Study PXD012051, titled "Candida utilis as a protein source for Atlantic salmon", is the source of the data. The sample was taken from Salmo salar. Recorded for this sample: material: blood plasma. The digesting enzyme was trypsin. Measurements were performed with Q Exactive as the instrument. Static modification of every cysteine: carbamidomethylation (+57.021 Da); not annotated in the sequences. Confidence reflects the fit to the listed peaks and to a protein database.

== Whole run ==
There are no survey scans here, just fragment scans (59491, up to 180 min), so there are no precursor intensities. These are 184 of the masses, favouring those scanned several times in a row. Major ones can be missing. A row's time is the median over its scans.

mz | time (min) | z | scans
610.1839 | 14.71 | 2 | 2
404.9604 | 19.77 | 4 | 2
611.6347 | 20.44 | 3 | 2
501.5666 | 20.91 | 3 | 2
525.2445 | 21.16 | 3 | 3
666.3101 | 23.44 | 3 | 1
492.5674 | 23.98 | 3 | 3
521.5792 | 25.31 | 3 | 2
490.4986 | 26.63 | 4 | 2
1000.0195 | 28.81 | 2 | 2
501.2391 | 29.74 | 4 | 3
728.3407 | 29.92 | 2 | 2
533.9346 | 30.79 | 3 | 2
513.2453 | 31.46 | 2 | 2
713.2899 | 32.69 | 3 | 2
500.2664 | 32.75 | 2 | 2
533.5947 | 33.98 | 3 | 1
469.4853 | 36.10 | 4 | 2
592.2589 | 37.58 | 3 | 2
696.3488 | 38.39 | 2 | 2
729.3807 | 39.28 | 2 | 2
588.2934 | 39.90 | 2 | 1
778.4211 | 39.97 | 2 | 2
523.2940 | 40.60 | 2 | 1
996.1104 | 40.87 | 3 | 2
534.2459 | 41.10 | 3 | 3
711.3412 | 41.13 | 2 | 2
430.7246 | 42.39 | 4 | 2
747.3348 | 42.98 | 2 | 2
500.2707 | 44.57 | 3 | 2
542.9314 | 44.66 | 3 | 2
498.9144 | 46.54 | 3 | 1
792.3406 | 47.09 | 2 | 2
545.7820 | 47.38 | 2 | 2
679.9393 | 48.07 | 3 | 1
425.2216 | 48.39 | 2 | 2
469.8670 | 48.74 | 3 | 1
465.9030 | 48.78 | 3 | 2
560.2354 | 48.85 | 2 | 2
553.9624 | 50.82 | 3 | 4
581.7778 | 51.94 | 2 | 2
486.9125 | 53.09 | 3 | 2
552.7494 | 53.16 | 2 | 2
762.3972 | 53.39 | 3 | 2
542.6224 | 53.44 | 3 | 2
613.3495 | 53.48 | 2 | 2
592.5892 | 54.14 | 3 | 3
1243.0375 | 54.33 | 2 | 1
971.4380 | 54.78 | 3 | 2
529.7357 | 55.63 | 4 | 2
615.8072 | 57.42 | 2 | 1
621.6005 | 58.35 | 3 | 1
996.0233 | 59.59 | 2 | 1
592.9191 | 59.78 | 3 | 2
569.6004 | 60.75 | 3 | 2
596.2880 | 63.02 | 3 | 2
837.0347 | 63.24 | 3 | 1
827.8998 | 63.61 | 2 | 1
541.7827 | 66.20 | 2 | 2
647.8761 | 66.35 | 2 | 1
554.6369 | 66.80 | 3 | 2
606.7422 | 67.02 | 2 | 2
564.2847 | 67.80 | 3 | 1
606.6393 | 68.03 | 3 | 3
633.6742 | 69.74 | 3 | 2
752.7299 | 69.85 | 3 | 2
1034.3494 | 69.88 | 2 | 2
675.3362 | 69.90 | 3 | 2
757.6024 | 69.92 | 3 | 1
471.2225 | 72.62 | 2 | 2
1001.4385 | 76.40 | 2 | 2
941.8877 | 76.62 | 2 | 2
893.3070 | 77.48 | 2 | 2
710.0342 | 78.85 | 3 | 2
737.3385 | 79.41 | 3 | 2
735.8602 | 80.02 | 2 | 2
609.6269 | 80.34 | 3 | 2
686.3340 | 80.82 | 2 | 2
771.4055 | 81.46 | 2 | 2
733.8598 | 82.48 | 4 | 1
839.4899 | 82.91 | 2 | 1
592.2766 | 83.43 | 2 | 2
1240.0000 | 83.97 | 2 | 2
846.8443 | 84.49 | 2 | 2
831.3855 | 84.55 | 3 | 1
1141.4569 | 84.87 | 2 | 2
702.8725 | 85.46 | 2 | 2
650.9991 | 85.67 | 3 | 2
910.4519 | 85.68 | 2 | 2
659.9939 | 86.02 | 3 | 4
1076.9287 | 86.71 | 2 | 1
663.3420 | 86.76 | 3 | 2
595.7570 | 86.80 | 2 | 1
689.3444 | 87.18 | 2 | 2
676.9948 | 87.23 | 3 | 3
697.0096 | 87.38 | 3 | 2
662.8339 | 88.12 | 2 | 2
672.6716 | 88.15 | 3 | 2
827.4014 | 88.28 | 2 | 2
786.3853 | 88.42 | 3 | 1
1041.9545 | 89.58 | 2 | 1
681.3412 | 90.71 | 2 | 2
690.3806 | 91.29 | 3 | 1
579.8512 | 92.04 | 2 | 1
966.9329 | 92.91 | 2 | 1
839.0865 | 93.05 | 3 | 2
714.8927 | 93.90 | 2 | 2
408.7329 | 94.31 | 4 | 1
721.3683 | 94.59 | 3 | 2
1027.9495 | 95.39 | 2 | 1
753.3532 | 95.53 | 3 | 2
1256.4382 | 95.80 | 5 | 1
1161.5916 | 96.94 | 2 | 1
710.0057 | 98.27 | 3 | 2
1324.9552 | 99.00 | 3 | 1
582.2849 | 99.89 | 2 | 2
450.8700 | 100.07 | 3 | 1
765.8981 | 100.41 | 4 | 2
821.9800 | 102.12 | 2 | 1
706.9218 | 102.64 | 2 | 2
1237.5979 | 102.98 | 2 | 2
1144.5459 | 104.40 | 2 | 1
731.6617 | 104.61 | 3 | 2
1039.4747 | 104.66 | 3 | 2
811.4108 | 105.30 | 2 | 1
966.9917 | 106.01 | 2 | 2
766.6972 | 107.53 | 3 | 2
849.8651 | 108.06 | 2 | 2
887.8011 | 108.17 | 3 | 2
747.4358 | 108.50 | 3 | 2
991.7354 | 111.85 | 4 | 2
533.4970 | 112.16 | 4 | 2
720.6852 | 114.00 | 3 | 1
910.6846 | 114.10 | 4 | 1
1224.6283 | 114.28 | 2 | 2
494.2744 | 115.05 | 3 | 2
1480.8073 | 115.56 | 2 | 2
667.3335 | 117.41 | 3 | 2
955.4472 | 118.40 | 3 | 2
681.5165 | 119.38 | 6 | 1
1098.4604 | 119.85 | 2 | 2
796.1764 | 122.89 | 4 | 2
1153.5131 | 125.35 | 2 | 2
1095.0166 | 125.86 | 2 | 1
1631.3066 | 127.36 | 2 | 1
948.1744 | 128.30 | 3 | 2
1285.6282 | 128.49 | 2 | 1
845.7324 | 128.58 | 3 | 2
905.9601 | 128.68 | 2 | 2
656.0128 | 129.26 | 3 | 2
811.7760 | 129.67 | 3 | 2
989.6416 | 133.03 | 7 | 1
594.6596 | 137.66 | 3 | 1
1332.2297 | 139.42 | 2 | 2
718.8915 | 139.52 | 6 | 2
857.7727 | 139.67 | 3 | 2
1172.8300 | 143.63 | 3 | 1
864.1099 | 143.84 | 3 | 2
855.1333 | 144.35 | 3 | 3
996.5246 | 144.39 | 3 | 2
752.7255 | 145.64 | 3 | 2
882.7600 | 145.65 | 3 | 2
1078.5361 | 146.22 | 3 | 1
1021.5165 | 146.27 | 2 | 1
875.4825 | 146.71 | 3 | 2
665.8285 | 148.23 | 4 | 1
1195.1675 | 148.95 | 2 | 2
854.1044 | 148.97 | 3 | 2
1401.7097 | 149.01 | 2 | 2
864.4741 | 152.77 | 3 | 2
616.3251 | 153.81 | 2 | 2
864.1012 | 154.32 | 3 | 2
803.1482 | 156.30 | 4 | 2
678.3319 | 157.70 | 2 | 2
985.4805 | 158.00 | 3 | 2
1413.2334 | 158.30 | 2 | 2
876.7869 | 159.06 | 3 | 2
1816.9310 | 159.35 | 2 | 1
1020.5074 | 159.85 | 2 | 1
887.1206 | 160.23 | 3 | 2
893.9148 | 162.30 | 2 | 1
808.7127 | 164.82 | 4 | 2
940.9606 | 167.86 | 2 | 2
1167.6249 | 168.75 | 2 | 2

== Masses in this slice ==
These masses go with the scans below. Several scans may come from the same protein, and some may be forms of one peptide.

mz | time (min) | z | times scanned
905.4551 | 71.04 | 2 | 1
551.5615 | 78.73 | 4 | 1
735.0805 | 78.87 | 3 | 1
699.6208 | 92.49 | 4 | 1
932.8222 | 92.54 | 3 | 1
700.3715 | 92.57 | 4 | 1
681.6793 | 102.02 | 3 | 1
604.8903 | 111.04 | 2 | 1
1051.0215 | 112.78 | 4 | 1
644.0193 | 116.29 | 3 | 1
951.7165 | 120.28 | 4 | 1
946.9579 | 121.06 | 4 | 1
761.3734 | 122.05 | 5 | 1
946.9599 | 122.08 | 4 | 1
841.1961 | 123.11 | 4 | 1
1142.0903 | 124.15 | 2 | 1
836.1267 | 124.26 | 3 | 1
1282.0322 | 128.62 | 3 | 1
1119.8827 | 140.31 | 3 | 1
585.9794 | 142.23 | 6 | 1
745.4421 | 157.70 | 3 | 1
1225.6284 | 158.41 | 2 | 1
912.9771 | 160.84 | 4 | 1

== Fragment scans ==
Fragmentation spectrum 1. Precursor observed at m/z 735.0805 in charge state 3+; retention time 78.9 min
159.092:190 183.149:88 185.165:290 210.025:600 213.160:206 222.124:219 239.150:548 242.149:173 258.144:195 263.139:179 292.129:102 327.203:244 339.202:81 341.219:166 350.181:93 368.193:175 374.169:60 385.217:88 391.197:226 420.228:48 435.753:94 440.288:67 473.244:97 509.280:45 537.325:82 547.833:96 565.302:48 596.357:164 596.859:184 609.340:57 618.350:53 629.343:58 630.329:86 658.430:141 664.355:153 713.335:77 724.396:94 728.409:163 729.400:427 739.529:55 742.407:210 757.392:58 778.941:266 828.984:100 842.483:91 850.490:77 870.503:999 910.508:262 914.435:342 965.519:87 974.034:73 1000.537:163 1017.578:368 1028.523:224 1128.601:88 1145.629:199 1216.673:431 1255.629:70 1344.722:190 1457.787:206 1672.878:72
Putative peptide: QKQYVVLQAQFPDRLLEK
Confidence in the match: firm
Annotation: y5 (658.430) | y7 (870.503) | y7(2+) (435.753) | y8 (1017.578) | y9 (1145.629) | y10 (1216.673) | y11 (1344.722) | y12 (1457.787) | y12(2+) (729.400) | y13(2+) (778.941) | y16(2+) (974.034) | b3 (385.217) | y2-H2O (258.144) | y8-NH3 (1000.537) | y9-NH3 (1128.601) | y11-NH3(2+) (664.355) | y16-NH3(2+) (965.519) | b2-H2O (239.150) | b3-NH3 (368.193) | b5-H2O (629.343) | b5-NH3 (630.329) | b6-H2O (728.409) | b7-NH3 (842.483) | internal VL-CO (185.165) | internal VL (213.160) | internal LQ (242.149) | internal YV (263.139) | internal QY (292.129) | internal VLQ (341.219) | internal QYV (391.197) | internal VVLQ (440.288) | internal PDRLLE (724.396)

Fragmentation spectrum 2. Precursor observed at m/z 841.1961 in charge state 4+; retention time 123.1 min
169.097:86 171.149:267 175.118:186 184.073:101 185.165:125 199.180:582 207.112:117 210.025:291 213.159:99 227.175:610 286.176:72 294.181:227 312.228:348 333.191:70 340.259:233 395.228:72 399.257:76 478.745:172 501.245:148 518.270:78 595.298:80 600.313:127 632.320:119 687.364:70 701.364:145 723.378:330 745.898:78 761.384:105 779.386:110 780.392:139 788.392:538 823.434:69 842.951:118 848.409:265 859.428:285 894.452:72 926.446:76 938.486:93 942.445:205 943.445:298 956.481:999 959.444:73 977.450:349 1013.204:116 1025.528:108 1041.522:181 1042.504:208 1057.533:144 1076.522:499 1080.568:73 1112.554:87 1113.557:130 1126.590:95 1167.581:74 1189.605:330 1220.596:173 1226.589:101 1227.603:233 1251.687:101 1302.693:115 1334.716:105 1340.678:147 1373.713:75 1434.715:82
Putative peptide: VVLVSFQSGYIFIQTDKTIYTPASTVYYR picked at isotope +2
Confidence in the match: good
Annotation: y1 (175.118) | y3 (501.245) | y4 (600.313) | y5 (701.364) | y6 (788.392) | y7 (859.428) | y8 (956.481) | y8(2+) (478.745) | y9 (1057.533) | y10 (1220.596) | y12 (1434.715) | b3 (312.228) | b10 (1080.568) | a2 (171.149) | internal VLVS (399.257)

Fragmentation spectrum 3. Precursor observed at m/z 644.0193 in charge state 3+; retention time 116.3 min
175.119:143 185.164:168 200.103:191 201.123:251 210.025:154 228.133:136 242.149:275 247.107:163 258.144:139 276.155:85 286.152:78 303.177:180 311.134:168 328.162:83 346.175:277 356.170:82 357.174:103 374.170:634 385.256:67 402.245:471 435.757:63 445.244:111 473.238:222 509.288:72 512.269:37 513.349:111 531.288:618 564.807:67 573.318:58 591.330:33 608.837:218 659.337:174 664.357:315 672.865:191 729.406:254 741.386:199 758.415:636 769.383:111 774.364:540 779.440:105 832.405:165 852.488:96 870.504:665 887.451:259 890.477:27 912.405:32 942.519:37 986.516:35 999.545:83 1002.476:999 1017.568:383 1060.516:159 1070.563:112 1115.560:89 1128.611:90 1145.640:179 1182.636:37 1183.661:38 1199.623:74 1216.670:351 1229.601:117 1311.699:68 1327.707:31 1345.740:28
Compared with scan 1, this peptide measures about 273.18 Da lighter. Recurring here: scan 1's y7, y7(2+), y8, y9, y10 and y12(2+).
Putative peptide: [-17.0265]-QYVVLQAQFPDRLLEK
Confidence in the match: firm
Annotation: y2 (276.155) | y7 (870.504) | y7(2+) (435.757) | y8 (1017.568) | y8(2+) (509.288) | y9 (1145.640) | y9(2+) (573.318) | y10 (1216.670) | y10(2+) (608.837) | y11(2+) (672.865) | y12(2+) (729.406) | b3 (374.170) | b4 (473.238) | y2-H2O (258.144) | y7-H2O (852.488) | y9-NH3 (1128.611) | y9-NH3(2+) (564.807) | y11-NH3 (1327.707) | y11-NH3(2+) (664.357) | a2 (247.107) | a3 (346.175) | a4 (445.244) | internal QAQ (328.162)

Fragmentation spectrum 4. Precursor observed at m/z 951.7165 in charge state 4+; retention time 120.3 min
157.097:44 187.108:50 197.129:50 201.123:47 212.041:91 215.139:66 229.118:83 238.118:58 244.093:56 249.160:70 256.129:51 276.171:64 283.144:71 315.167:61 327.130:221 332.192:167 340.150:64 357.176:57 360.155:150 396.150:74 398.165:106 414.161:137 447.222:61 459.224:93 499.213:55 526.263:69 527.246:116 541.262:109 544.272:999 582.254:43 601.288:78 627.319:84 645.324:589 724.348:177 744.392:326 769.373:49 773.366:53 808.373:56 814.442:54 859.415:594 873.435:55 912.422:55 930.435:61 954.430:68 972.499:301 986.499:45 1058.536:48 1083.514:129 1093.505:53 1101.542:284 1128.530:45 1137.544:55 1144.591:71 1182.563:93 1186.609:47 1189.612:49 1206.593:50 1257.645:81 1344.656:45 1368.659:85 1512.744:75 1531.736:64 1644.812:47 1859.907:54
Putative peptide: YFKPGMPFDVSVYITNP[+15.9949]DNSPASGVEIDVTPDNAK picked at isotope +3
Confidence in the match: tentative
Close rivals: YFKPGMPFDVSVYITNPDNSP[+15.9949]ASGVEIDVTPDNAK picked at isotope +3, speculative
The peaks do not settle the modification site.
Annotation for the first candidate: y3 (332.192) | y4 (447.222) | y5 (544.272) | y6 (645.324) | y7 (744.392) | y8 (859.415) | y9 (972.499) | y10 (1101.542) | y12 (1257.645) | y13 (1344.656) | y15 (1512.744) | b6 (724.348) | b10 (1182.563) | b12 (1368.659) | b13 (1531.736) | b14 (1644.812) | b15(2+) (873.435) | b16 (1859.907) | y2-NH3 (201.123) | y3-NH3 (315.167) | y5-H2O (526.263) | y5-NH3 (527.246) | a2 (283.144) | internal GV (157.097) | internal VS (187.108) | internal IT-H2O (197.129) | internal IT (215.139) | internal VE (229.118) | internal SPA-H2O (238.118) | internal SPA (256.129) | internal FK (276.171) | internal PDN (327.130) | internal PFD (360.155) | internal PDNA (398.165) | internal DNSP (414.161) | internal PFDV (459.224) | internal PASGVE (541.262)

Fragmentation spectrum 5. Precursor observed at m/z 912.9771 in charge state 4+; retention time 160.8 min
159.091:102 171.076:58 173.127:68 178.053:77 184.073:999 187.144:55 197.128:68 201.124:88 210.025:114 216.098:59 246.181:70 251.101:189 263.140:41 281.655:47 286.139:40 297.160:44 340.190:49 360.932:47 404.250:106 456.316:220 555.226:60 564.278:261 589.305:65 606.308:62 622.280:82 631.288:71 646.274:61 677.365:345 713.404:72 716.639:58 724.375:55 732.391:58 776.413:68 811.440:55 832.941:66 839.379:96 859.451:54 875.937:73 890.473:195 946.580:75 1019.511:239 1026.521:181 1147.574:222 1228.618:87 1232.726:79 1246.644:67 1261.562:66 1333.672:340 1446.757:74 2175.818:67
Putative peptide: QSSTWLTAYVVKVFAMSSTLISVQENVLCSAVK picked at isotope +2
Confidence in the match: good
Annotation: y2 (246.181) | y4 (404.250) | y5 (564.278) | y6 (677.365) | y8 (890.473) | y9 (1019.511) | y10 (1147.574) | y11 (1246.644) | y12 (1333.672) | y13 (1446.757) | b2 (216.098) | b13(2+) (732.391) | y11-H2O (1228.618) | b15-NH3(2+) (832.941) | imm(W) (159.091)

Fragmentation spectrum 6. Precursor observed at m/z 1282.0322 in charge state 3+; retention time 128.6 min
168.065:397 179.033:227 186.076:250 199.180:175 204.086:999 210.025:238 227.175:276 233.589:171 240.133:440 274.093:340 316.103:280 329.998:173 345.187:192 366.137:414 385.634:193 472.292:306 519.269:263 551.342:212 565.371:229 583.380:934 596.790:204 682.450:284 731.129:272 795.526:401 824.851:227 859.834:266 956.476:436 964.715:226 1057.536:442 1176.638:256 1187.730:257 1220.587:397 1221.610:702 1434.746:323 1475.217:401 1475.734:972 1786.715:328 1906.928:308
Putative peptide: LLEKVVLVSFQSGYIFIQTDKTIYTPASTVYYR picked at isotope +1
Confidence in the match: good
Annotation: y8 (956.476) | y9 (1057.536) | y10 (1220.587) | y12 (1434.746) | y16 (1906.928) | y25(2+) (1475.217) | b2 (227.175) | b5 (583.380) | b6 (682.450) | b7 (795.526) | b5-H2O (565.371) | a2 (199.180)

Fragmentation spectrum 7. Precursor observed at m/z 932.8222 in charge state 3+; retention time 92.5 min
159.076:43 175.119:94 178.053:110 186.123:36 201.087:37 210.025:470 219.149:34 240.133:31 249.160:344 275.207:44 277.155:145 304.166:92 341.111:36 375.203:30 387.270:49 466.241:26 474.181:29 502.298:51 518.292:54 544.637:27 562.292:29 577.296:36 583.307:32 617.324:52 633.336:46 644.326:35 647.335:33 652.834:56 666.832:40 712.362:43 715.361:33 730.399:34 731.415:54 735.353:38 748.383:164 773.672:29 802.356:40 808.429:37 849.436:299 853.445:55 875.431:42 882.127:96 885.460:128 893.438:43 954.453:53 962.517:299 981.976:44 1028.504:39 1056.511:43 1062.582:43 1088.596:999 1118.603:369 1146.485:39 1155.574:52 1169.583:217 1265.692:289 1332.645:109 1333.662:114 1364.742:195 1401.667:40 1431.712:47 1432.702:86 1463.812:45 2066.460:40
Putative peptide: YLYGKEVTGTGYVVFGVITTENEKK picked at isotope +1
Confidence in the match: firm
Annotation: y2 (275.207) | y4 (518.292) | y5 (647.335) | y6 (748.383) | y7 (849.436) | y8 (962.517) | y10 (1118.603) | y11(2+) (633.336) | y12 (1364.742) | y13 (1463.812) | b2 (277.155) | b7 (853.445) | b11 (1169.583) | b12 (1332.645) | b12(2+) (666.832) | b13 (1431.712) | b5-H2O(2+) (304.166) | a2 (249.160) | internal TG (159.076) | internal GK (186.123) | internal TENE (474.181)

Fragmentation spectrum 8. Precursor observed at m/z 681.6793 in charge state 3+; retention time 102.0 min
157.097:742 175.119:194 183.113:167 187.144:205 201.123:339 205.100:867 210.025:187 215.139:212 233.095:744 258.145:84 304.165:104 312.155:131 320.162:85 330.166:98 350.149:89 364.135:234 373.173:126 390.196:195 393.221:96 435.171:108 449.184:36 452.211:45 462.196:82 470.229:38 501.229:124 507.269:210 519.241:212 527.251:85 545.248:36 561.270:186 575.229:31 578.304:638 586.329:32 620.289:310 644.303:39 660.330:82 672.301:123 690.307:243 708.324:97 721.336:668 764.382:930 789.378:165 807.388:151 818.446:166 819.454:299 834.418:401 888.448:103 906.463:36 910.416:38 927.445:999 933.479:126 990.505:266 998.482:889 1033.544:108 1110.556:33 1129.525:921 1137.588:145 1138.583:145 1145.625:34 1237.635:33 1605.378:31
Putative peptide: EVTGTGYVVFGVITTENEK
Confidence in the match: firm
Annotation: y3 (390.196) | y4 (519.241) | y5 (620.289) | y6 (721.336) | y7 (834.418) | y8 (933.479) | y9 (990.505) | y10 (1137.588) | b3 (330.166) | b6 (545.248) | b7 (708.324) | b8 (807.388) | b9 (906.463) | b11 (1110.556) | y2-H2O (258.145) | y3-NH3 (373.173) | y4-H2O (501.229) | b3-H2O (312.155) | b5-H2O (470.229) | b6-H2O (527.251) | b7-H2O (690.307) | b8-H2O (789.378) | b9-H2O (888.448) | a2 (201.123) | internal VFG (304.165) | internal GYV (320.162) | y10 13C (1138.583)
Probable co-eluting peptide: TMMAYWANFAR [z=2] - y1 (175.119) | b2 (233.095) | b3 (364.135) | b4 (435.171) | y4 (507.269) | y5 (578.304) | y6 (764.382) | y7 (927.445) | y8 (998.482) | y9 (1129.525)

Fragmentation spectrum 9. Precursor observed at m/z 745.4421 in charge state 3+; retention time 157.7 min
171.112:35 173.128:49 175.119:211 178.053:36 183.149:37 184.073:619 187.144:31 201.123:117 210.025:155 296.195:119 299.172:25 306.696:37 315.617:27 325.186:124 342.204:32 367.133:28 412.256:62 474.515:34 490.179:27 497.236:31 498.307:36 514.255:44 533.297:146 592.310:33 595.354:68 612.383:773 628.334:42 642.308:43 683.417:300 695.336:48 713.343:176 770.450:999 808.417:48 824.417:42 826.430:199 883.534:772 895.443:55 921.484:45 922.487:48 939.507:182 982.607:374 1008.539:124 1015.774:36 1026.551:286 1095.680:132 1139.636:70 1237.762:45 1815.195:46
Putative peptide: LSLPTLSDGAALLVLSAPNLLR
Confidence in the match: good
Annotation: y1 (175.119) | y5 (612.383) | y5(2+) (306.696) | y6 (683.417) | y7 (770.450) | y8 (883.534) | y9 (982.607) | y10 (1095.680) | b2 (201.123) | b11 (1026.551) | b12 (1139.636) | y4-NH3 (498.307) | y5-NH3 (595.354) | b3-H2O (296.195) | b11-H2O (1008.539) | a2 (173.128) | internal PNL (325.186)

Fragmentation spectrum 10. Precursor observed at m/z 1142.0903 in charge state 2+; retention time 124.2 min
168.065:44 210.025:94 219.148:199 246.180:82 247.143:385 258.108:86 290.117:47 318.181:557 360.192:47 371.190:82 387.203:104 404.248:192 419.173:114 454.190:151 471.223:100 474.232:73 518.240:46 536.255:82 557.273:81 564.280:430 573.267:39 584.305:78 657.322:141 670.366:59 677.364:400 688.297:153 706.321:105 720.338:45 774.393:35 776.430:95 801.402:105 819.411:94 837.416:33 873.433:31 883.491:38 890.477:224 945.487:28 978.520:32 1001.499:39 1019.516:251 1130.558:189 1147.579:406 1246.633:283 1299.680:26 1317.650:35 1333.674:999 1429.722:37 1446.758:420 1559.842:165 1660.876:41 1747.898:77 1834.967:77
Putative peptide: VFAMSSTLISVQENVLCSAVK
Confidence in the match: firm
Annotation: y2 (246.180) | y4 (404.248) | y5 (564.280) | y6 (677.364) | y7 (776.430) | y8 (890.477) | y9 (1019.516) | y10 (1147.579) | y11 (1246.633) | y12 (1333.674) | y13 (1446.758) | y14 (1559.842) | y15 (1660.876) | y16 (1747.898) | y17 (1834.967) | b2 (247.143) | b3 (318.181) | b5 (536.255) | b8 (837.416) | y9-H2O (1001.499) | y10-NH3 (1130.558) | y13-NH3 (1429.722) | b5-H2O (518.240) | b7-H2O (706.321) | b8-H2O (819.411) | a2 (219.148) | internal QE (258.108) | internal AMS (290.117)

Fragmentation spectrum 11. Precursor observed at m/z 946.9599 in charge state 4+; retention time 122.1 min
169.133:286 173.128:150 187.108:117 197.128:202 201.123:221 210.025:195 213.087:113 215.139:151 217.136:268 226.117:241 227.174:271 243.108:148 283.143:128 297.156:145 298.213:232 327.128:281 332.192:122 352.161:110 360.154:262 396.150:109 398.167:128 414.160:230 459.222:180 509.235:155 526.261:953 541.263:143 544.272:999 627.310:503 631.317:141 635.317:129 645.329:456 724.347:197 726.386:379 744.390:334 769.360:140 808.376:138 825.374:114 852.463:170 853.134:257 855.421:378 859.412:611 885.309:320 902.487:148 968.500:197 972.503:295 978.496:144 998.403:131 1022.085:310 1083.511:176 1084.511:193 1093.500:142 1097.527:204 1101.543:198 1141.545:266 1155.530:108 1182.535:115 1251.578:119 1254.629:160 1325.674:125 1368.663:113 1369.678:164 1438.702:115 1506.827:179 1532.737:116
Putative peptide: YFKPGMPFDVSVYITNPDNSPASGVEIDVTPDNAK
Confidence in the match: good
Annotation: y3 (332.192) | y5 (544.272) | y6 (645.329) | y7 (744.390) | y8 (859.412) | y9 (972.503) | y10 (1101.543) | b5(2+) (297.156) | b6 (724.347) | b9 (1083.511) | b12 (1368.663) | b19(2+) (1093.500) | y2-NH3 (201.123) | y5-H2O (526.261) | y6-H2O (627.310) | y7-H2O (726.386) | y10-NH3 (1084.511) | b11-H2O (1251.578) | a2 (283.143) | internal VS (187.108) | internal IT-H2O (197.128) | internal PD (213.087) | internal IT (215.139) | internal NPD (327.128) | internal PFD (360.154) | internal PDNA (398.167) | internal PDNS (414.160) | internal PFDV (459.222) | internal PASGVE (541.263)

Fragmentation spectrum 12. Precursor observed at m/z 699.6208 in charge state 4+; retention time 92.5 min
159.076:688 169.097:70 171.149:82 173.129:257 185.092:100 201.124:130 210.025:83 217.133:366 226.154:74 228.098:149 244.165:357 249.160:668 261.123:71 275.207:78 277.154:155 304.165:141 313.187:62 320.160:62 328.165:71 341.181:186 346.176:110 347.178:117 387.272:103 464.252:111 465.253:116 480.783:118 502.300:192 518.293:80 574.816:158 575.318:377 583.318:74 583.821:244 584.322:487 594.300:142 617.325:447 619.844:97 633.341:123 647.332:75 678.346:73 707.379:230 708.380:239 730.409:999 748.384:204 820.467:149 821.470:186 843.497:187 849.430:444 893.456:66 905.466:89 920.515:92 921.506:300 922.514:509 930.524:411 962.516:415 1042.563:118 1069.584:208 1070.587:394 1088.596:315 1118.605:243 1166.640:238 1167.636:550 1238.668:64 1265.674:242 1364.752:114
Putative peptide: YLYGKEVTGTGYVVFGVITTENEKK
Confidence in the match: good
Annotation: y2 (275.207) | y4 (518.293) | y5 (647.332) | y6 (748.384) | y7 (849.430) | y8 (962.516) | y10 (1118.605) | y11 (1265.674) | y11(2+) (633.341) | y12 (1364.752) | b2 (277.154) | b5-H2O(2+) (304.165) | a2 (249.160) | internal GYV (320.160)

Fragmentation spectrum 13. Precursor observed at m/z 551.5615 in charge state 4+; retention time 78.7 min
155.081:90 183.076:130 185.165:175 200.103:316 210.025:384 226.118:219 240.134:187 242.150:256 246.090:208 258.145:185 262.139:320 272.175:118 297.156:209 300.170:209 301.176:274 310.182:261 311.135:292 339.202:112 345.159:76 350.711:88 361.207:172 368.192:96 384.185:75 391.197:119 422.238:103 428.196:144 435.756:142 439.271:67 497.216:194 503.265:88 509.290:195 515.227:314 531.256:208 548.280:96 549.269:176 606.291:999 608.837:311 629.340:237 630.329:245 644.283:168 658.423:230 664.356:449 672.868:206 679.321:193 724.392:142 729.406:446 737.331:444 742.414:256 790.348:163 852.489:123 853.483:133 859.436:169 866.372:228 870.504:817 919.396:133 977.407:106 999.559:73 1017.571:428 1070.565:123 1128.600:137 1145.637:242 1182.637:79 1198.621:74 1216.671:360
Same neutral mass as scan 1, at another charge and at about the same time. The peaks in common include scan 1's y5, y7, y7(2+), y8, y9, y10 and y12(2+).
Putative peptide: QKQYVVLQAQFPDRLLEK
Confidence in the match: good
Annotation: y5 (658.423) | y7 (870.504) | y7(2+) (435.756) | y8 (1017.571) | y8(2+) (509.290) | y9 (1145.637) | y10 (1216.671) | y10(2+) (608.837) | y11(2+) (672.868) | y12(2+) (729.406) | b4 (548.280) | y2-H2O (258.145) | y7-H2O (852.489) | y7-NH3 (853.483) | y8-H2O (999.559) | y9-NH3 (1128.600) | y11-NH3(2+) (664.356) | b2-NH3 (240.134) | b3-NH3 (368.192) | b4-NH3 (531.256) | b5-H2O (629.340) | b5-NH3 (630.329) | internal QYV (391.197)

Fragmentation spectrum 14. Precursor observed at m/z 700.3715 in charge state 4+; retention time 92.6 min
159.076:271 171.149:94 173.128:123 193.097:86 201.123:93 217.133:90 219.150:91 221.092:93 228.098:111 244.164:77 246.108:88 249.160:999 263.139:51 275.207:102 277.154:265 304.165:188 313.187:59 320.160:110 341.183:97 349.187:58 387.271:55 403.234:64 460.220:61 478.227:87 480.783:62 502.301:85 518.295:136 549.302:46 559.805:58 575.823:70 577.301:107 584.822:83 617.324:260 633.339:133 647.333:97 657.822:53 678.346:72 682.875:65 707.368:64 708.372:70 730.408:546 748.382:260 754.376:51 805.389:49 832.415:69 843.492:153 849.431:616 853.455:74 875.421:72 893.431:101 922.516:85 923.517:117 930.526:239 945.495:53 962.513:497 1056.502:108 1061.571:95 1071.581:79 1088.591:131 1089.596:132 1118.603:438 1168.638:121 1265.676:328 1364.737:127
Putative peptide: YLYGKEVTGTGYVVFGVITTENEKK picked at isotope +3
Confidence in the match: firm
Annotation: y2 (275.207) | y4 (518.295) | y5 (647.333) | y6 (748.382) | y7 (849.431) | y8 (962.513) | y10 (1118.603) | y10(2+) (559.805) | y11 (1265.676) | y11(2+) (633.339) | y12 (1364.737) | y12(2+) (682.875) | b2 (277.154) | b6 (754.376) | y8-NH3 (945.495) | b5-H2O(2+) (304.165) | b12-H2O(2+) (657.822) | a2 (249.160) | internal TG (159.076) | internal VT-CO (173.128) | internal YG-CO (193.097) | internal VT (201.123) | internal YG (221.092) | internal YV (263.139) | internal GYV (320.160) | internal YGK (349.187) | internal VVFG (403.234) | internal YGKE (478.227)

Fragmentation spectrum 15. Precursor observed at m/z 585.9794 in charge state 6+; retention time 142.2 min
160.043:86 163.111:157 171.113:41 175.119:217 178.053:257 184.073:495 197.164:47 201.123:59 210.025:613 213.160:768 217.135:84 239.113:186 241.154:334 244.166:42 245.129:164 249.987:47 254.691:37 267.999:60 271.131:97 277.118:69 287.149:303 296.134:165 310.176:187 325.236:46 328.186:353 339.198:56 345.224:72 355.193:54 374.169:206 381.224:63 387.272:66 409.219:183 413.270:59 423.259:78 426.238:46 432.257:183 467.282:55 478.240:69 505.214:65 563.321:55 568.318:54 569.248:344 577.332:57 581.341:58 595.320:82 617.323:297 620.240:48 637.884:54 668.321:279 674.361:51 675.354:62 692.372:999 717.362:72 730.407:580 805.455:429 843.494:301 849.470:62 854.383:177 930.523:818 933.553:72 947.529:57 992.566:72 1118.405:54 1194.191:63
Putative peptide: THGICVADPFEM[+15.9949]IVLKDFFIDLKLPYSAVR
Confidence in the match: good
Annotation: y1 (175.119) | y3 (345.224) | y4 (432.257) | y5 (595.320) | y6 (692.372) | y7 (805.455) | y8 (933.553) | y8(2+) (467.282) | y10(2+) (581.341) | y11(2+) (637.884) | b2 (239.113) | b3 (296.134) | b4 (409.219) | b5 (569.248) | b6 (668.321) | b8 (854.383) | y6-H2O (674.361) | y6-NH3 (675.354) | a4 (381.224) | internal PFE (374.169)

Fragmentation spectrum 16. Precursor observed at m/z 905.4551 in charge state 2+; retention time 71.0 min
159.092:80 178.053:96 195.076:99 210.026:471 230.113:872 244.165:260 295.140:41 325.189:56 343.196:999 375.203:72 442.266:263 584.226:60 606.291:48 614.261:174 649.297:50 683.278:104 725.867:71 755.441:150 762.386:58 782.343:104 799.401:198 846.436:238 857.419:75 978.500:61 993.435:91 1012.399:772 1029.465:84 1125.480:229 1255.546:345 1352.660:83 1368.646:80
Putative peptide: TQLVIPEGDHFVDDPK
Confidence in the match: good
Annotation: y2 (244.165) | y7 (857.419) | y9 (1029.465) | y11 (1255.546) | y12 (1368.646) | b2 (230.113) | b3 (343.196) | b4 (442.266) | b3-H2O (325.189) | internal PEGDHF (683.278)

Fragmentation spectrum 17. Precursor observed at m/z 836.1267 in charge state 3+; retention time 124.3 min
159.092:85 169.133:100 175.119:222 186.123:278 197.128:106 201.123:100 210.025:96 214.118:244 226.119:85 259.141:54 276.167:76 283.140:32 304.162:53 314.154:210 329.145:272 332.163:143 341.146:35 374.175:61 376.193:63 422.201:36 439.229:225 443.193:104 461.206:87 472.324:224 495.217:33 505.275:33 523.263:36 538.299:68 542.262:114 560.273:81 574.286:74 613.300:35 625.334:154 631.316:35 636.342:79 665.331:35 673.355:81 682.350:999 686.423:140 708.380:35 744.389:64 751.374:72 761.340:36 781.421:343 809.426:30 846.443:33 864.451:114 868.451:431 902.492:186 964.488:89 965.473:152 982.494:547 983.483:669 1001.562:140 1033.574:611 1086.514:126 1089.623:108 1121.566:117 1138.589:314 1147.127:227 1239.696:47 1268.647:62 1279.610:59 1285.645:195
Putative peptide: YLYGKIVTGTGYVVFGVINRER picked at isotope +2
Confidence in the match: speculative
Close rivals: YLYGKIVTGTGYVVFGVIN[+0.9840]RER picked at isotope +1, speculative
Deamidation and a 13C precursor both add about 1 Da.
Annotation for the first candidate: y1 (175.119) | y2 (304.162) | y9 (1089.623) | b5 (625.334) | b13(2+) (708.380) | b2-H2O (259.141) | b3-H2O (422.201)

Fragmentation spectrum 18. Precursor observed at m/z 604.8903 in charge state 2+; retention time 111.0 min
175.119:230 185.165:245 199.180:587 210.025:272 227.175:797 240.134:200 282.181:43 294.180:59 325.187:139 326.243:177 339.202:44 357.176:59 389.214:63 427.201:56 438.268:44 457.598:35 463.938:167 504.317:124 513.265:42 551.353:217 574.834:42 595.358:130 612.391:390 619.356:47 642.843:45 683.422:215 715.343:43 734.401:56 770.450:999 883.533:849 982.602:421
Relative to scan 9, the neutral mass is about 1025.54 Da lighter. Recurring here: that scan's y1, y6, y7, y8 and y9.
Putative peptide: LLVLSAPNLLR
Confidence in the match: firm
Annotation: y1 (175.119) | y6 (683.422) | y7 (770.450) | y8 (883.533) | y9 (982.602) | b2 (227.175) | b3 (326.243) | y5-NH3 (595.358) | a2 (199.180) | internal PNL (325.187) | internal PNLL (438.268)

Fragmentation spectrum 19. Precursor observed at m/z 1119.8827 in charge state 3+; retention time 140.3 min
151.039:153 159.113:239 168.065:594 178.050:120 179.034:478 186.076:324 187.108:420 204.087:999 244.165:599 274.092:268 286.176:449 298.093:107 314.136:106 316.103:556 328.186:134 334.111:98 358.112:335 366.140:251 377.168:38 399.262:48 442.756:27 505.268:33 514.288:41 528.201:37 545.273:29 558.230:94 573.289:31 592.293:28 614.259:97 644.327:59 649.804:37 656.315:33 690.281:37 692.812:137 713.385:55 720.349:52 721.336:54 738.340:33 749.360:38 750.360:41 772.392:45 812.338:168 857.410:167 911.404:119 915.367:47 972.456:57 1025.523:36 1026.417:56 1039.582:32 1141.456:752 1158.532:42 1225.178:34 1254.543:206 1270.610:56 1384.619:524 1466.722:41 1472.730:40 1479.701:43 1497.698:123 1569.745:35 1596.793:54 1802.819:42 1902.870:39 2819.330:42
Putative peptide: SVVLDQANNFQAMTQLVIPEWDHFVDDPK picked at isotope +1
Confidence in the match: firm
Annotation: y2 (244.165) | y5 (573.289) | y6 (720.349) | y7 (857.410) | y8 (972.456) | y9 (1158.532) | y11 (1384.619) | y11(2+) (692.812) | y12 (1497.698) | y12(2+) (749.360) | y13 (1596.793) | y25(2+) (1479.701) | b2 (187.108) | b3 (286.176) | b4 (399.262) | b5 (514.288) | b7 (713.385) | b12-NH3 (1270.610) | a2 (159.113) | internal VLD (328.186) | internal PEWDHF (812.338)

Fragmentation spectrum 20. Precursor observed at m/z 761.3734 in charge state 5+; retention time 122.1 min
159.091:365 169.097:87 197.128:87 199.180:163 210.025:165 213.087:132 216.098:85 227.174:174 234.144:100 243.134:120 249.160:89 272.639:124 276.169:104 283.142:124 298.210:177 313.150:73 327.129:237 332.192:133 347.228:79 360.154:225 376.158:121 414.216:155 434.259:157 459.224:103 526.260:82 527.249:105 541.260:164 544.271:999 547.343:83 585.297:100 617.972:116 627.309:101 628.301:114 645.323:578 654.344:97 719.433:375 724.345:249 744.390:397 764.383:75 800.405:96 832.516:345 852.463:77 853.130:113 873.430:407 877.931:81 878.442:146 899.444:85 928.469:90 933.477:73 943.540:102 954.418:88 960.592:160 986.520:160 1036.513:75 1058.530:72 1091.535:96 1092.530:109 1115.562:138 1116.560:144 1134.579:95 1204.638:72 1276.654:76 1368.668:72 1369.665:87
Putative peptide: YFKPGMPFDVSVYITNP[+15.9949]DNSPASGVEIDVTPDNAK picked at isotope +2
Confidence in the match: speculative
Close rivals: YFKPGMPFDVSVYITNPDNSP[+15.9949]ASGVEIDVTPDNAK picked at isotope +2, speculative
The peaks do not settle the modification site.
Annotation for the first candidate: y3 (332.192) | y5 (544.271) | y5(2+) (272.639) | y6 (645.323) | y7 (744.390) | y16(2+) (800.405) | b6 (724.345) | b12 (1368.668) | b15(2+) (873.430) | y5-H2O (526.260) | y5-NH3 (527.249) | y6-H2O (627.309) | y6-NH3 (628.301) | b19-H2O(2+) (1092.530) | a2 (283.142) | internal ASG (216.098) | internal PASG (313.150) | internal PDN (327.129) | internal PFD (360.154) | internal KPGM (414.216) | internal PFDV (459.224) | internal PASGVE (541.260) | b12 13C (1369.665)

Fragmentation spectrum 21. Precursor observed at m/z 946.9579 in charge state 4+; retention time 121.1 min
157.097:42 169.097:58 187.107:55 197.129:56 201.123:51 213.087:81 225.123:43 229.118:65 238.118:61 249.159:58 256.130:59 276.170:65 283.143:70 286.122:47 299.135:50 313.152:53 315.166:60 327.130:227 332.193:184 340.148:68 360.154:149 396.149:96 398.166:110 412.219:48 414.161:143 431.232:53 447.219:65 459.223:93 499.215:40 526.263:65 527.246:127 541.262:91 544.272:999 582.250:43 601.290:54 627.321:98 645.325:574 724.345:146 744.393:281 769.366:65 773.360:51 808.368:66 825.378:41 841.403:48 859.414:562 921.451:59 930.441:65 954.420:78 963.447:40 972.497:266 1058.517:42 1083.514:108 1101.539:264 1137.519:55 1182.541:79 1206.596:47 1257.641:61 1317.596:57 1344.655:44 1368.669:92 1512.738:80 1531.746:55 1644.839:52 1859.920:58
Same precursor as scan 11. Shared peaks include that scan's b12, y3, y5, y6, y7, y8, y9 and y10.
Putative peptide: YFKPGMPFDVSVYITNPDNSPASGVEIDVTPDNAK
Confidence in the match: firm
Annotation: y3 (332.193) | y4 (447.219) | y5 (544.272) | y6 (645.325) | y7 (744.393) | y8 (859.414) | y9 (972.497) | y10 (1101.539) | y12 (1257.641) | y13 (1344.655) | y15 (1512.738) | y19(2+) (963.447) | b6 (724.345) | b9 (1083.514) | b12 (1368.669) | b13 (1531.746) | b14 (1644.839) | b16 (1859.920) | b16(2+) (930.441) | y2-NH3 (201.123) | y3-NH3 (315.166) | y5-H2O (526.263) | y5-NH3 (527.246) | y6-H2O (627.321) | y8-H2O (841.403) | b16-H2O(2+) (921.451) | a2 (283.143) | internal GV (157.097) | internal PA (169.097) | internal VS (187.107) | internal PD (213.087) | internal VE (229.118) | internal SPA-H2O (238.118) | internal SPA (256.130) | internal FK (276.170) | internal PGM (286.122) | internal NSP (299.135) | internal TNP (313.152) | internal NPD (327.130) | internal PFD (360.154) | internal PDNA (398.166) | internal PASGV (412.219) | internal PDNS (414.161) | internal PFDV (459.223) | internal PASGVE (541.262) | internal PDNSPA (582.250)

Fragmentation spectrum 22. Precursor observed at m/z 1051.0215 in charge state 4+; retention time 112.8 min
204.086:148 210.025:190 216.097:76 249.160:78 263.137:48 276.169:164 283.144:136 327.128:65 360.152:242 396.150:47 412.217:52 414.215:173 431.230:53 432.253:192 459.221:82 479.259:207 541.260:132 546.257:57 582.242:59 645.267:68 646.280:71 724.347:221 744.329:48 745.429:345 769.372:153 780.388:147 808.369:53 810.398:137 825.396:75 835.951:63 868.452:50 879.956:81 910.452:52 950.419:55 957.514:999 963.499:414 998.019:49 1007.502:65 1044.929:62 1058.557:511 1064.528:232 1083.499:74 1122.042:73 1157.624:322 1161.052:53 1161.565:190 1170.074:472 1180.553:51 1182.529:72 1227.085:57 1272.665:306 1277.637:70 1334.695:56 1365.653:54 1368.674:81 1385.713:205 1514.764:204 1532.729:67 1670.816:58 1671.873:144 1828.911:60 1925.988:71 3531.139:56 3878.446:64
Putative peptide: YFKPGMPFDVSVYITNPDNSPASGVEIDVTPDNAKGVTR picked at isotope +3
Confidence in the match: good
Annotation: y2 (276.169) | y4 (432.253) | y7 (745.429) | y9 (957.514) | y9(2+) (479.259) | y10 (1058.557) | y11 (1157.624) | y12 (1272.665) | y13 (1385.713) | y14 (1514.764) | y16(2+) (835.951) | y18 (1828.911) | y19 (1925.988) | y19(2+) (963.499) | y23(2+) (1170.074) | y23(3+) (780.388) | y24(2+) (1227.085) | y25(2+) (1277.637) | b6 (724.347) | b9 (1083.499) | b12 (1368.674) | y20-H2O(2+) (998.019) | y23-H2O(2+) (1161.052) | y23-NH3(2+) (1161.565) | a2 (283.144) | internal TN (216.097) | internal VY (263.137) | internal NPD (327.128) | internal PFD (360.152) | internal PASGV (412.217) | internal KPGM (414.215) | internal PFDV (459.221) | internal PASGVE (541.260) | internal PFDVS (546.257) | internal PGMPFD (645.267)

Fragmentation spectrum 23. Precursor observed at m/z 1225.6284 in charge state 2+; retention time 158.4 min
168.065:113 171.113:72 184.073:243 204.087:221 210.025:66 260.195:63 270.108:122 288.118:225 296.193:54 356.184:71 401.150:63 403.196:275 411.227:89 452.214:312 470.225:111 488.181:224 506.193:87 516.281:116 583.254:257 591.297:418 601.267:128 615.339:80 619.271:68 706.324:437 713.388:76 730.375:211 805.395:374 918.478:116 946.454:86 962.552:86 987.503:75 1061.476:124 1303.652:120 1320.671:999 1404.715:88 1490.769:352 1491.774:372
Putative peptide: DATMSILDIGLPTGFIVDTDDLK
Confidence in the match: good
Annotation: y2 (260.195) | y5 (591.297) | y6 (706.324) | y7 (805.395) | y8 (918.478) | y12 (1320.671) | y14 (1490.769) | b3 (288.118) | b5 (506.193) | b6 (619.271) | y12-NH3 (1303.652) | b3-H2O (270.108) | b4-H2O (401.150) | b5-H2O (488.181) | b6-H2O (601.267) | internal IG (171.113) | internal PTGF (403.196) | internal PTGFI (516.281) | y14 13C (1491.774)

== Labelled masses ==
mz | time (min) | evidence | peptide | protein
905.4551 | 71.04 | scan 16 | TQLVIPEGDHFVDDPK | Complement C3 (A0A1S3QRL5)
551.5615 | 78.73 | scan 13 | QKQYVVLQAQFPDRLLEK | Complement C3 (A0A1S3QRL5)
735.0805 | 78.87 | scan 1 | QKQYVVLQAQFPDRLLEK | Complement C3 (A0A1S3QRL5)
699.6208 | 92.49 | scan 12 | YLYGKEVTGTGYVVFGVITTENEKK | a variant or close relative of Complement C3 (A0A1S3QRL5)
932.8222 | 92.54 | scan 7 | YLYGKEVTGTGYVVFGVITTENEKK picked at isotope +1 | a variant or close relative of Complement C3 (A0A1S3QRL5)
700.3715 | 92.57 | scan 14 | YLYGKEVTGTGYVVFGVITTENEKK picked at isotope +3 | a variant or close relative of Complement C3 (A0A1S3QRL5)
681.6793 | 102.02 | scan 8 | EVTGTGYVVFGVITTENEK | a variant or close relative of Complement C3 (A0A1S3QRL5)
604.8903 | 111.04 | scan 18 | LLVLSAPNLLR | Complement C3 (A0A1S3QRL5)
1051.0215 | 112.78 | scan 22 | YFKPGMPFDVSVYITNPDNSPASGVEIDVTPDNAKGVTR picked at isotope +3 | a variant or close relative of Complement C3 (A0A1S3QRL5)
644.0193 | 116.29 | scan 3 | [-17.0265]-QYVVLQAQFPDRLLEK | Complement C3 (A0A1S3QRL5)
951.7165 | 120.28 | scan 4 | YFKPGMPFDVSVYITNP[+15.9949]DNSPASGVEIDVTPDNAK picked at isotope +3 (site uncertain) | a variant or close relative of Complement C3 (A0A1S3QRL5)
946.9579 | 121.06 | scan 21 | YFKPGMPFDVSVYITNPDNSPASGVEIDVTPDNAK | a variant or close relative of Complement C3 (A0A1S3QRL5)
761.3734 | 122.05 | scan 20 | YFKPGMPFDVSVYITNP[+15.9949]DNSPASGVEIDVTPDNAK picked at isotope +2 (only a guess) | a variant or close relative of Complement C3 (A0A1S3QRL5), if the peptide is right
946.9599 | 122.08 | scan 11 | YFKPGMPFDVSVYITNPDNSPASGVEIDVTPDNAK | a variant or close relative of Complement C3 (A0A1S3QRL5)
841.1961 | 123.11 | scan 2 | VVLVSFQSGYIFIQTDKTIYTPASTVYYR picked at isotope +2 | Complement C3 (A0A1S3QRL5)
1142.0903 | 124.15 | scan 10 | VFAMSSTLISVQENVLCSAVK | a variant or close relative of Complement C3 (A0A1S3QRL5)
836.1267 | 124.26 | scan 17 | YLYGKIVTGTGYVVFGVINRER picked at isotope +2 (only a guess) | a variant or close relative of Complement C3 (A0A1S3QRL5), if the peptide is right
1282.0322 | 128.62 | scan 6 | LLEKVVLVSFQSGYIFIQTDKTIYTPASTVYYR picked at isotope +1 | Complement C3 (A0A1S3QRL5)
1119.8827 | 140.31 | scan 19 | SVVLDQANNFQAMTQLVIPEWDHFVDDPK picked at isotope +1 | a variant or close relative of Complement C3 (A0A1S3QRL5)
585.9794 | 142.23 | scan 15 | THGICVADPFEM[+15.9949]IVLKDFFIDLKLPYSAVR | a variant or close relative of Complement C3 (A0A1S3QRL5)
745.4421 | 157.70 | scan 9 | LSLPTLSDGAALLVLSAPNLLR | Complement C3 (A0A1S3QRL5)
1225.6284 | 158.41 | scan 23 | DATMSILDIGLPTGFIVDTDDLK | a variant or close relative of Complement C3 (A0A1S3QRL5)
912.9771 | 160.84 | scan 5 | QSSTWLTAYVVKVFAMSSTLISVQENVLCSAVK picked at isotope +2 | a variant or close relative of Complement C3 (A0A1S3QRL5)

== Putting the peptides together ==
- Scans 1, 2, 3, 4, 5, 6, 7, 8, 9, 10, 11, 12, 13, 14, 15, 16, 18, 19, 21, 22 and 23: 16 peptides of Complement C3 (LOC106595495, A0A1S3QRL5) or of its close relatives. Scans 17 and 20 may belong here too.